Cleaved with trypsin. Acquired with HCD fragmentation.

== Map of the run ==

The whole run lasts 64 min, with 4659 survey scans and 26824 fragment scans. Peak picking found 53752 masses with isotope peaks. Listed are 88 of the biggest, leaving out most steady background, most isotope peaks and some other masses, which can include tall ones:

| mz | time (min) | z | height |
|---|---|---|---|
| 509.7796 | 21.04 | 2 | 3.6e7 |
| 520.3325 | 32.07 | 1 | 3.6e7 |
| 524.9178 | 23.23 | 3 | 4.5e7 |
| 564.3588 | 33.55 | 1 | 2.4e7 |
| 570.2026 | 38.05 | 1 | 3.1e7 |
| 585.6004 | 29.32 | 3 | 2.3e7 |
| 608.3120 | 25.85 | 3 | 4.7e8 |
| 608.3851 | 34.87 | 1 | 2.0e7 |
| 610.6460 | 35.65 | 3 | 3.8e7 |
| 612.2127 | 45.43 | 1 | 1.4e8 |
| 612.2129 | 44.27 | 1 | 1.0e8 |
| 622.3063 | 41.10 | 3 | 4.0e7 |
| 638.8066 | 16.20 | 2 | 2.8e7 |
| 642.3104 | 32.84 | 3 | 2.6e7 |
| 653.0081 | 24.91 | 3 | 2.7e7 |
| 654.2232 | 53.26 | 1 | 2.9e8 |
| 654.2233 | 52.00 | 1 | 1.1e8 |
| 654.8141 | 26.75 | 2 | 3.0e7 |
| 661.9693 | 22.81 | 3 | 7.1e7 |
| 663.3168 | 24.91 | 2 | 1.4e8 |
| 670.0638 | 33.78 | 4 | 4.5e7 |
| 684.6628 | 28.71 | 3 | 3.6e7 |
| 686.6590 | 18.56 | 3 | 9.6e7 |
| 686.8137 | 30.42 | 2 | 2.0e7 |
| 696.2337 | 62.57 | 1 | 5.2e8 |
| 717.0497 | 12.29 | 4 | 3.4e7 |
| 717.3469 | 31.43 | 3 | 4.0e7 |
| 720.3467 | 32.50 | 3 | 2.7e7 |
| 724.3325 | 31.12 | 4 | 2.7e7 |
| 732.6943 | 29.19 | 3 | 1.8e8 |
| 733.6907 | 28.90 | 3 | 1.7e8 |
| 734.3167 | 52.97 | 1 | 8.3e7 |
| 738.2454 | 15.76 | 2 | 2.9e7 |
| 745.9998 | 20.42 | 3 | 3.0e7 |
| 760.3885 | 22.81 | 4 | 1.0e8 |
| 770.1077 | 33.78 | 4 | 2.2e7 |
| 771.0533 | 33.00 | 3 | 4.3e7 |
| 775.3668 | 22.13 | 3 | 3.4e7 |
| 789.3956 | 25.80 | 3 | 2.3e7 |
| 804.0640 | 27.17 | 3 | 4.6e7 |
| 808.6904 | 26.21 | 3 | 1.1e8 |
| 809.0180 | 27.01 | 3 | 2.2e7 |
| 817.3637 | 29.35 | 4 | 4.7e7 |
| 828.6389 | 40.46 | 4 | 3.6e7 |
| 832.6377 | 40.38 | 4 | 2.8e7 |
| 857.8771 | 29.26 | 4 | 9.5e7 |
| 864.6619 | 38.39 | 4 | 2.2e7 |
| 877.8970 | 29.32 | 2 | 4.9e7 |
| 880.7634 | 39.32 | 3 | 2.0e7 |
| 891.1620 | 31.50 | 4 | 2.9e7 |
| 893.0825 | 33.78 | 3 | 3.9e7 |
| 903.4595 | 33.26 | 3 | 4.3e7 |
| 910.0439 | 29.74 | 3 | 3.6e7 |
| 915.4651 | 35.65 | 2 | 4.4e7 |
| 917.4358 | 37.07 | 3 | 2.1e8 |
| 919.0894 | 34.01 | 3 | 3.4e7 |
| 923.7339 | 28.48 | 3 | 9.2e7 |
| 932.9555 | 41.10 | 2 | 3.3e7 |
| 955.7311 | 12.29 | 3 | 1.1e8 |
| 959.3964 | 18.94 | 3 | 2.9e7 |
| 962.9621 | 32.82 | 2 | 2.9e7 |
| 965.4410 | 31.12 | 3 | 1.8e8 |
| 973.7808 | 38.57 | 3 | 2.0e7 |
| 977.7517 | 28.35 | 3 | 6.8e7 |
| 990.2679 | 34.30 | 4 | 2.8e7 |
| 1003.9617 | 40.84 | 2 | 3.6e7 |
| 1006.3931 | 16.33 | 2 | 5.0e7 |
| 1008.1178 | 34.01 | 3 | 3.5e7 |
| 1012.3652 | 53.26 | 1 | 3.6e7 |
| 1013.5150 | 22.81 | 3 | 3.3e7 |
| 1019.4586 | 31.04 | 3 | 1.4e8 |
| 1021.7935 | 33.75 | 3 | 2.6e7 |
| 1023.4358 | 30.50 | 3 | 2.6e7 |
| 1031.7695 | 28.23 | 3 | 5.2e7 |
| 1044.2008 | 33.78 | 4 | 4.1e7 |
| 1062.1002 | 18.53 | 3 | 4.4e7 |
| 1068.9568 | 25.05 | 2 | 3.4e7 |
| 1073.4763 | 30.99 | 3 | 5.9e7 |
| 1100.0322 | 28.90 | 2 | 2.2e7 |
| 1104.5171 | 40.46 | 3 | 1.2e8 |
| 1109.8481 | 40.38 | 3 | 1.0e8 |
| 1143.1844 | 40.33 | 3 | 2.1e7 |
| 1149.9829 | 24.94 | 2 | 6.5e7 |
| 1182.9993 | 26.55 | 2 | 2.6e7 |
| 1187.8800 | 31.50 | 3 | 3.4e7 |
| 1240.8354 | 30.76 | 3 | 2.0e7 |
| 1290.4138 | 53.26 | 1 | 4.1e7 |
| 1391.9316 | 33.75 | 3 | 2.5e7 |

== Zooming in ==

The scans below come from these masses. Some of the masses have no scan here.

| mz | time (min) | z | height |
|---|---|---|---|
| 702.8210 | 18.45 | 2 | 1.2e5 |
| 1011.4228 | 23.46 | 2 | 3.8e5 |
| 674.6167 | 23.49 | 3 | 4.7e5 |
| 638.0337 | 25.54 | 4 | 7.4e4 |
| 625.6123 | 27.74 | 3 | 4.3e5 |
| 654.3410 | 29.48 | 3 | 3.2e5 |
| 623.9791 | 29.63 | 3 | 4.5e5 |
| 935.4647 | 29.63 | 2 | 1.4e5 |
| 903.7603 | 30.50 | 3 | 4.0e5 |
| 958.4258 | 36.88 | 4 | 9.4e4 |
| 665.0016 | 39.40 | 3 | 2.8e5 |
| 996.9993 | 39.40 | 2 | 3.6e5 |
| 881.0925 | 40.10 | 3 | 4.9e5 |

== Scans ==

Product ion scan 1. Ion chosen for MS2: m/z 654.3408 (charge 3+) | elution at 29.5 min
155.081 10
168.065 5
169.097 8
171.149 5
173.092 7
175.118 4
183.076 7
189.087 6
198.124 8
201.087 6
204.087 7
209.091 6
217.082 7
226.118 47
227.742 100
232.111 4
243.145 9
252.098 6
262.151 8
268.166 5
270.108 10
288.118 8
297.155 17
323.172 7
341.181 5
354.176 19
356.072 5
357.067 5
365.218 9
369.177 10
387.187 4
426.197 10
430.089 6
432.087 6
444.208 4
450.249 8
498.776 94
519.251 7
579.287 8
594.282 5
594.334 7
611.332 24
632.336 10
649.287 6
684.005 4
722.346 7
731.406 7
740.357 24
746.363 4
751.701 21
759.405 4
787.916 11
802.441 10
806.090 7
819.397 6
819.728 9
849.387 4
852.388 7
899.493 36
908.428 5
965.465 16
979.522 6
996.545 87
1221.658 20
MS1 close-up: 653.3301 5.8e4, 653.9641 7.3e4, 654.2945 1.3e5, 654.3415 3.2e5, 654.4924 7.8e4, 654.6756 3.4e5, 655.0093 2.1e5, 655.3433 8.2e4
Leading candidate: EASVGPAQPQPPAVIQESR
Certainty: 99%
Matched peaks: 155.081 -> int GP | 169.097 -> int PA | 173.092 -> a2 | 175.118 -> y1 | 183.076 -> b2-H2O | 189.087 -> int ES-CO | 198.124 -> int QP-CO | 201.087 -> b2 | 217.082 -> int ES | 226.118 -> int QP | 262.151 -> y2 | 268.166 -> int PAV | 270.108 -> b3-H2O | 288.118 -> b3 | 297.155 -> int PAQ | 323.172 -> int PQP | 341.181 -> int SVGP | 354.176 -> int QPQ | 365.218 -> int PPAV | 369.177 -> b4-H2O | 387.187 -> b4 | 426.197 -> b5-H2O | 444.208 -> b5 | 450.249 -> y8(2+) | 498.776 -> y9(2+) | 519.251 -> y4 | 594.282 -> b7-H2O | 611.332 -> y11(2+) | 632.336 -> y5 | 722.346 -> b8-H2O | 731.406 -> y6 | 740.357 -> b8 | 759.405 -> y14(2+) | 787.916 -> y15(2+) | 802.441 -> y7 | 819.397 -> b9-H2O | 899.493 -> y8 | 965.465 -> b10 | 979.522 -> y9-NH3 | 996.545 -> y9 | 1221.658 -> y11

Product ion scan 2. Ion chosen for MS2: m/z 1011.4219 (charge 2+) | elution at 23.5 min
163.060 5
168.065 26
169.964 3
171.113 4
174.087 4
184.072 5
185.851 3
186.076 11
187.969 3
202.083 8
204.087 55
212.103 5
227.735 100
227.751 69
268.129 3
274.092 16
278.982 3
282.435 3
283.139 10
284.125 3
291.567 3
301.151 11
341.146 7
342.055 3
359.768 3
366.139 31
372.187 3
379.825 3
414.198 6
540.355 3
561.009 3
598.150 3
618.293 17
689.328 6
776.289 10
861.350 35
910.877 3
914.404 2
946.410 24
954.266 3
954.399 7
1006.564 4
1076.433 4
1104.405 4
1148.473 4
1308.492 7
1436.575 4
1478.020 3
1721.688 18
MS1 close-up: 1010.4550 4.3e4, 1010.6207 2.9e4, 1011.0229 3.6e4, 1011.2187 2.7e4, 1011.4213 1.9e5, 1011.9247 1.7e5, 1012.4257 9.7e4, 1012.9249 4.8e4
Leading candidate: NSVPTSQC(cam)SDPC(cam)APNEMK
Certainty: 99%
Matched peaks: 174.087 -> a2 | 184.072 -> b2-H2O | 202.083 -> b2 | 283.139 -> b3-H2O | 284.125 -> b3-NH3 | 301.151 -> b3 | 341.146 -> int PNE | 414.198 -> int PTSQ | 618.293 -> y5 | 689.328 -> y6 | 861.350 -> y15(2+) | 910.877 -> y16(2+) | 946.410 -> y8 | 954.399 -> y17(2+) | 1076.433 -> b10 | 1148.473 -> y10 | 1308.492 -> y11 | 1436.575 -> y12 | 1721.688 -> y15

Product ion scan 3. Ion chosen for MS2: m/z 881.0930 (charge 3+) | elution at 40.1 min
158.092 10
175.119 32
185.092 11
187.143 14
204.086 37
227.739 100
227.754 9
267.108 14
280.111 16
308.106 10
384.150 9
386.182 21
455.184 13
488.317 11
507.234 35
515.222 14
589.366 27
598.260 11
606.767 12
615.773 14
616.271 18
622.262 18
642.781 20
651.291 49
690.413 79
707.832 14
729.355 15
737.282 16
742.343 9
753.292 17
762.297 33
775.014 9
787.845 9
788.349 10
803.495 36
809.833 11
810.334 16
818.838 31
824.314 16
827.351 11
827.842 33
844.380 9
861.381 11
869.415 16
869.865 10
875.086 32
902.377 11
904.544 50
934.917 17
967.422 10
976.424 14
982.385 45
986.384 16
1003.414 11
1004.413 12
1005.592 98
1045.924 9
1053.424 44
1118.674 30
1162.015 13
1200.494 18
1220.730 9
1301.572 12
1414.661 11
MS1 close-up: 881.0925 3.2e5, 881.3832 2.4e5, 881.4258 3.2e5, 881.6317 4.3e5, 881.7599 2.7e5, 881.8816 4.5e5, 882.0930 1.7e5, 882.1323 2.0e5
Leading candidate: TFHETLN(deam)C(cam)C(cam)GSNTLTTLTTTVLR
Certainty: 98%
Matched peaks: 158.092 -> y1-NH3 | 175.119 -> y1 | 267.108 -> int HE | 386.182 -> b3 | 488.317 -> y4 | 515.222 -> b4 | 589.366 -> y5 | 598.260 -> b5-H2O | 616.271 -> b5 | 690.413 -> y6 | 729.355 -> b6 | 753.292 -> b13-H2O(2+) | 762.297 -> b13(2+) | 803.495 -> y7 | 809.833 -> b14-H2O(2+) | 810.334 -> b14-H2O(2+) M+1 | 818.838 -> b14(2+) | 827.351 -> b7-NH3 | 844.380 -> b7 | 875.086 -> precursor-H2O(3+) | 904.544 -> y8 | 967.422 -> b17-H2O(2+) | 976.424 -> b17(2+) | 1004.413 -> b8 | 1005.592 -> y9 | 1118.674 -> y10

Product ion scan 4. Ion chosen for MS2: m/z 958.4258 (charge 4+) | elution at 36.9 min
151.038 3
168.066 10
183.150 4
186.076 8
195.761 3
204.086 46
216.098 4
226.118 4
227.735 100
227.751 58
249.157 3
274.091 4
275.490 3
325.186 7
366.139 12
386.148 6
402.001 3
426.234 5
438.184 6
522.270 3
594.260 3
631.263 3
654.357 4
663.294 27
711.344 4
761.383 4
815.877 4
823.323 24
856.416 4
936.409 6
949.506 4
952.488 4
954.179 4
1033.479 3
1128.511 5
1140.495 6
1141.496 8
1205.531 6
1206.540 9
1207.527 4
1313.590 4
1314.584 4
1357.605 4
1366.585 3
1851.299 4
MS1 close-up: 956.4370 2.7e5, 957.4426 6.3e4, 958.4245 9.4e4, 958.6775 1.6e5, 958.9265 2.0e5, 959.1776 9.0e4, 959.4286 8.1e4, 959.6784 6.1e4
Leading candidate: VGSQGSDLDSSATPINTVDVNNESSSEGFIC(cam)PQC(cam)MK
Certainty: 60%
Matched peaks: 226.118 -> b3-H2O | 325.186 -> int PIN | 386.148 -> int C(cam)PQ | 426.234 -> int TPIN | 438.184 -> y3 | 631.263 -> b7 | 663.294 -> y5 | 823.323 -> y6 | 936.409 -> y7 | 954.179 -> precursor-NH3(4+) | 1140.495 -> y9 | 1141.496 -> y9 M+1 | 1205.531 -> b13 | 1206.540 -> b13 M+1 | 1313.590 -> y23(2+)

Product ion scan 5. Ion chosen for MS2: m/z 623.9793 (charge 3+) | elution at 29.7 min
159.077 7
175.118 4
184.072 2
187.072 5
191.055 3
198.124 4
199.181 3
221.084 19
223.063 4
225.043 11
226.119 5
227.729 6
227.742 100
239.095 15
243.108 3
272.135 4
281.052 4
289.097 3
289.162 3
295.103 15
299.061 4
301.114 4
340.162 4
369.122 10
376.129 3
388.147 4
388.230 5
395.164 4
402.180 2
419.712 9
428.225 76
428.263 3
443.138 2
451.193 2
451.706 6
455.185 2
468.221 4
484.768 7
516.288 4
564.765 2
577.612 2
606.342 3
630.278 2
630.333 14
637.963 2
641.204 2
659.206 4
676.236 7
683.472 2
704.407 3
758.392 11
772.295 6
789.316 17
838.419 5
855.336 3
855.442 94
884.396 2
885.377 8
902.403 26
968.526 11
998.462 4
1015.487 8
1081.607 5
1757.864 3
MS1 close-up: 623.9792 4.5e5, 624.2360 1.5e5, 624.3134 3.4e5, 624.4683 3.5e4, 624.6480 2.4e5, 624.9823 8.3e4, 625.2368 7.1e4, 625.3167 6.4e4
Leading candidate: DANSC(cam)QIIIPQNQVNR
Certainty: 99%
Matched peaks: 159.077 -> a2 | 175.118 -> y1 | 187.072 -> b2 | 198.124 -> int PQ-CO | 226.119 -> int PQ | 243.108 -> int QN | 272.135 -> y2-NH3 | 289.097 -> int C(cam)Q | 289.162 -> y2 | 301.114 -> b3 | 340.162 -> int PQN | 376.129 -> int SC(cam)Q | 388.147 -> b4 | 388.230 -> y3 | 402.180 -> int C(cam)QI | 419.712 -> y7-NH3(2+) | 428.225 -> y7(2+) | 468.221 -> int PQNQ | 484.768 -> y8(2+) | 516.288 -> y4 | 630.333 -> y5 | 659.206 -> b6-NH3 | 676.236 -> b6 | 758.392 -> y6 | 772.295 -> b7-NH3 | 789.316 -> b7 | 838.419 -> y7-NH3 | 855.442 -> y7 | 884.396 -> b8-H2O | 885.377 -> b8-NH3 | 902.403 -> b8 | 968.526 -> y8 | 998.462 -> b9-NH3 | 1015.487 -> b9 | 1081.607 -> y9

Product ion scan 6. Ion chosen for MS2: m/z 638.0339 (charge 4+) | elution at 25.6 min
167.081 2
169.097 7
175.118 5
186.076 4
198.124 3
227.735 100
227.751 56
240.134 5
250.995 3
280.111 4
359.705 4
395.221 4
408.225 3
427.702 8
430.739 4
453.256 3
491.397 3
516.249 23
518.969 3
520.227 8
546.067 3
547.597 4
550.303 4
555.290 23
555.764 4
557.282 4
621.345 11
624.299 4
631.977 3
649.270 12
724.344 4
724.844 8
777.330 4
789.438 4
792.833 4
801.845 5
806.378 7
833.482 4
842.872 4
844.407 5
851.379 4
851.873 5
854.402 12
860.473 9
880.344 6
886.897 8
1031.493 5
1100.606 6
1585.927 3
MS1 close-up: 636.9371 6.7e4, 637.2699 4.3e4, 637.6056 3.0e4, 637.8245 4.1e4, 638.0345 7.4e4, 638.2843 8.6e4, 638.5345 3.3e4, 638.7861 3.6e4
Leading candidate: C(cam)FEKN(deam)EAIQAAHDSVAQEGQC(cam)R
Certainty: 80%
Matched peaks: 175.118 -> y1 | 280.111 -> a2 | 520.227 -> y4 | 649.270 -> y5 | 777.330 -> y6 | 792.833 -> b14-H2O(2+) | 801.845 -> b14(2+) | 842.872 -> b15-NH3(2+) | 851.379 -> b15(2+) | 880.344 -> b7 | 886.897 -> b16(2+)

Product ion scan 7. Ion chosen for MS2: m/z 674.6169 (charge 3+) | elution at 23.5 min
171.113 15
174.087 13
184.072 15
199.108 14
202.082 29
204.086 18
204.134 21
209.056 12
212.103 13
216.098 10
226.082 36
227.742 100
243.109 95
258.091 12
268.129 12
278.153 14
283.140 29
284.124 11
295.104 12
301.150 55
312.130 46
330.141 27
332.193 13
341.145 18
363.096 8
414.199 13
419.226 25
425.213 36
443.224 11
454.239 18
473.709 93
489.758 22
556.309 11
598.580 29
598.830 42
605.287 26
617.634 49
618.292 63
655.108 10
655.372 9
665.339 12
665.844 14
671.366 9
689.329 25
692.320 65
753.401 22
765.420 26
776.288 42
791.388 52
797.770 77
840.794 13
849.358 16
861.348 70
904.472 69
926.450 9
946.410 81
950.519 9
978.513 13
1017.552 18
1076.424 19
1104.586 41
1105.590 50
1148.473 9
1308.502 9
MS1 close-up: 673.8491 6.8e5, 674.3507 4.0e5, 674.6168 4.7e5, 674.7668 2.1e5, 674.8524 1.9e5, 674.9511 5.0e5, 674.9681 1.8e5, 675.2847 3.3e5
Same neutral mass as scan 2, at another charge and at about the same time. Recurring here: scan 2's b3, b10, y5, y6, y8, y10, y11 and y15(2+).
Leading candidate: NSVPTSQC(cam)SDPC(cam)APNEMK
Certainty: 99%
Matched peaks: 174.087 -> a2 | 184.072 -> b2-H2O | 202.082 -> b2 | 278.153 -> y2 | 283.140 -> b3-H2O | 284.124 -> b3-NH3 | 301.150 -> b3 | 341.145 -> int PNE | 363.096 -> int C(cam)SD | 414.199 -> int PTSQ | 473.709 -> y8(2+) | 618.292 -> y5 | 689.329 -> y6 | 849.358 -> y7 | 861.348 -> y15(2+) | 946.410 -> y8 | 1076.424 -> b10 | 1148.473 -> y10 | 1308.502 -> y11
Likely co-fragmented peptide: NQSIIVSGESGAGK, 2+, precursor 673.85. Ions: 204.134 -> y2 | 243.109 -> b2 | 330.141 -> b3 | 332.193 -> y4 | 419.226 -> y5 | 443.224 -> b4 | 556.309 -> b5 | 605.287 -> y7 | 655.372 -> b6 | 692.320 -> y8 | 791.388 -> y9 | 904.472 -> y10 | 1017.552 -> y11 | 1104.586 -> y12

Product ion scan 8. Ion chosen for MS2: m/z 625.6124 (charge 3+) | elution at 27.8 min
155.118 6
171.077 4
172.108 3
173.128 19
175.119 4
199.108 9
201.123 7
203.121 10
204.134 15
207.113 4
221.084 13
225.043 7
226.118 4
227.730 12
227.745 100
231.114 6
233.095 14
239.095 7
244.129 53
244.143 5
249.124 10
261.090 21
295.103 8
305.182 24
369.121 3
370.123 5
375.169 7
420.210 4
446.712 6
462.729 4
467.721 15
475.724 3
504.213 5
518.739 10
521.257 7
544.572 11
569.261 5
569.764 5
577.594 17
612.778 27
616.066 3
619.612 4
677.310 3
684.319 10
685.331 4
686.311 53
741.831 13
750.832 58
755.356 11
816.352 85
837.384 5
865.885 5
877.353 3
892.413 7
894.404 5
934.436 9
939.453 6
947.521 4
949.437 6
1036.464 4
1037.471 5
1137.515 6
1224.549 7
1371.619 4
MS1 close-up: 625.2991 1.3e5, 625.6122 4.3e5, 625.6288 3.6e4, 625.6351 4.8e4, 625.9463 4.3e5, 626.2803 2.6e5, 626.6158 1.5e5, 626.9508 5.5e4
Leading candidate: SGVMEFSTSGHAYTDTGK
Certainty: 99%
Matched peaks: 203.121 -> int VM-CO | 204.134 -> y2 | 226.118 -> b3-H2O | 231.114 -> int VM | 233.095 -> int ME-CO | 244.129 -> b3 | 261.090 -> int ME | 305.182 -> y3 | 375.169 -> b4 | 420.210 -> y4 | 446.712 -> y8(2+) | 504.213 -> b5 | 518.739 -> y10(2+) | 521.257 -> y5 | 544.572 -> y15(3+) | 569.261 -> y11(2+) | 569.764 -> y11(2+) M+1 | 577.594 -> y16(3+) | 612.778 -> y12(2+) | 619.612 -> precursor-H2O(3+) | 677.310 -> y13-H2O(2+) | 684.319 -> y6 | 686.311 -> y13(2+) | 741.831 -> y14-H2O(2+) | 750.832 -> y14(2+) | 755.356 -> y7 | 816.352 -> y15(2+) | 865.885 -> y16(2+) | 892.413 -> y8 | 894.404 -> y17(2+) | 949.437 -> y9 | 1036.464 -> y10 | 1137.515 -> y11 | 1224.549 -> y12 | 1371.619 -> y13

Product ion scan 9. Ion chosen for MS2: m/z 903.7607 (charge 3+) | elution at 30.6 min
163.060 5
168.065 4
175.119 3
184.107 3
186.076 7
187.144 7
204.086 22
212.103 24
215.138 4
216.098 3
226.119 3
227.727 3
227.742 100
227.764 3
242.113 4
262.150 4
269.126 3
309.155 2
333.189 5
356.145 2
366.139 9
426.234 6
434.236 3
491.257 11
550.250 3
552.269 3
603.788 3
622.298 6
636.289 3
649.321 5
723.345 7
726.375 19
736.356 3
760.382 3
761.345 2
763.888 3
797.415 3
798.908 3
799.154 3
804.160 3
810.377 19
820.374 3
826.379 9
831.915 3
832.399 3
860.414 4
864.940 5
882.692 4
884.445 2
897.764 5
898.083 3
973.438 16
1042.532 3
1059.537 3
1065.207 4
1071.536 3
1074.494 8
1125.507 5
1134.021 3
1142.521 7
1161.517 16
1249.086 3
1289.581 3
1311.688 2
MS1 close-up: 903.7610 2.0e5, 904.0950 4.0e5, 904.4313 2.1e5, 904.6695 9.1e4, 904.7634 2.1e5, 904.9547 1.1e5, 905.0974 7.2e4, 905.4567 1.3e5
Leading candidate: TLPNPPPEEVSTGTQSTYSTMGTASR
Certainty: 99%
Matched peaks: 175.119 -> y1 | 187.144 -> a2 | 215.138 -> b2 | 262.150 -> y2 | 309.155 -> int PNP | 333.189 -> y3 | 356.145 -> int PEE | 426.234 -> b4 | 434.236 -> y4 | 491.257 -> y5 | 550.250 -> int PPPEE | 552.269 -> int PPEEV | 622.298 -> y6 | 636.289 -> y12-H2O(2+) | 649.321 -> int PPPEEV | 723.345 -> y7 | 810.377 -> y8 | 897.764 -> precursor-H2O(3+) | 898.083 -> precursor-NH3(3+) | 973.438 -> y9 | 1074.494 -> y10 | 1134.021 -> y22-NH3(2+) | 1142.521 -> y22(2+) | 1161.517 -> y11 | 1289.581 -> y12

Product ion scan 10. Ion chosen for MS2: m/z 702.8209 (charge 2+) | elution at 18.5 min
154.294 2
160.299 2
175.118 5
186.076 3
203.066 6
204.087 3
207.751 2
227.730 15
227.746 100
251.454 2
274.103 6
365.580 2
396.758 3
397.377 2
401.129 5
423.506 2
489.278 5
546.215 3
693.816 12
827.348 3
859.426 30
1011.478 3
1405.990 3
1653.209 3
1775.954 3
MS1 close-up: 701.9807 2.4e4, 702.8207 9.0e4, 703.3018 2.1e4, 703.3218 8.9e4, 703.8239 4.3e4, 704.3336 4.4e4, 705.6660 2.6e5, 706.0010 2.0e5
Leading candidate: QSDSQPASDNLSR
Certainty: 90%
Matched peaks: 175.118 -> y1 | 274.103 -> int ASD | 401.129 -> b4-NH3 | 489.278 -> y4 | 546.215 -> b5 | 693.816 -> precursor-H2O(2+) | 859.426 -> y8

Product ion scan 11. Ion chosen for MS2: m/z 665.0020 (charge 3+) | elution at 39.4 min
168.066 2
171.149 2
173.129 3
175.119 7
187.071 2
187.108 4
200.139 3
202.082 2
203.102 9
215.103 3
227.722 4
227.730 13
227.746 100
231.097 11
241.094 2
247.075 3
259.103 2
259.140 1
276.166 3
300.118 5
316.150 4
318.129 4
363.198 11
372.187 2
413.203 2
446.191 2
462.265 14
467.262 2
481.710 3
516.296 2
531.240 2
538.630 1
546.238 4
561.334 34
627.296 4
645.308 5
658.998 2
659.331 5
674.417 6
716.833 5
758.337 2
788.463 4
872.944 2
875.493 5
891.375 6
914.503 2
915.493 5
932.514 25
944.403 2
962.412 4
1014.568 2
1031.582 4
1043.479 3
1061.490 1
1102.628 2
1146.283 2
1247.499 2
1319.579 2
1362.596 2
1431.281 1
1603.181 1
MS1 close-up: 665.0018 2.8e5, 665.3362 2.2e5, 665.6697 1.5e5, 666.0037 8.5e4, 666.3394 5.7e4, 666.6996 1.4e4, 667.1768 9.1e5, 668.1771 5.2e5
Leading candidate: TESIDVMDAVGSNIVVSTR
Certainty: 99%
Matched peaks: 175.119 -> y1 | 187.071 -> int DA | 187.108 -> int VS | 202.082 -> int SN | 203.102 -> a2 | 215.103 -> int DV | 231.097 -> b2 | 241.094 -> int GSN-H2O | 247.075 -> int MD | 259.103 -> int GSN | 259.140 -> y2-NH3 | 276.166 -> y2 | 300.118 -> b3-H2O | 316.150 -> int SID | 318.129 -> b3 | 363.198 -> y3 | 372.187 -> int GSNI | 413.203 -> b4-H2O | 462.265 -> y4 | 516.296 -> y10(2+) | 546.238 -> b5 | 561.334 -> y5 | 627.296 -> b6-H2O | 645.308 -> b6 | 658.998 -> precursor-H2O(3+) | 659.331 -> precursor-NH3(3+) | 674.417 -> y6 | 758.337 -> b7-H2O | 788.463 -> y7 | 872.944 -> y17-H2O(2+) | 875.493 -> y8 | 891.375 -> b8 | 914.503 -> y9-H2O | 915.493 -> y9-NH3 | 932.514 -> y9 | 944.403 -> b9-H2O | 962.412 -> b9 | 1031.582 -> y10 | 1043.479 -> b10-H2O | 1061.490 -> b10 | 1102.628 -> y11 | 1319.579 -> b13

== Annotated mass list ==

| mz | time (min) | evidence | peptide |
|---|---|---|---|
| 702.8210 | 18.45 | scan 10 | QSDSQPASDNLSR |
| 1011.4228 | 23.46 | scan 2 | NSVPTSQC(cam)SDPC(cam)APNEMK |
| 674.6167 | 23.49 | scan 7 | NSVPTSQC(cam)SDPC(cam)APNEMK |
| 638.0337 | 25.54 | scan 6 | C(cam)FEKN(deam)EAIQAAHDSVAQEGQC(cam)R (uncertain) |
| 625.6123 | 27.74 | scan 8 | SGVMEFSTSGHAYTDTGK |
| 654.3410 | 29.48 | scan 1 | EASVGPAQPQPPAVIQESR |
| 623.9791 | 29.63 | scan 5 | DANSC(cam)QIIIPQNQVNR |
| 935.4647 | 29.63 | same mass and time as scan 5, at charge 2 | DANSC(cam)QIIIPQNQVNR |
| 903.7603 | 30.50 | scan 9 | TLPNPPPEEVSTGTQSTYSTMGTASR |
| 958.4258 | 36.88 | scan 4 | VGSQGSDLDSSATPINTVDVNNESSSEGFIC(cam)PQC(cam)MK (uncertain) |
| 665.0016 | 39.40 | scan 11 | TESIDVMDAVGSNIVVSTR |
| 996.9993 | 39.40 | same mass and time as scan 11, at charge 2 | TESIDVMDAVGSNIVVSTR |
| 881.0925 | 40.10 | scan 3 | TFHETLN(deam)C(cam)C(cam)GSNTLTTLTTTVLR |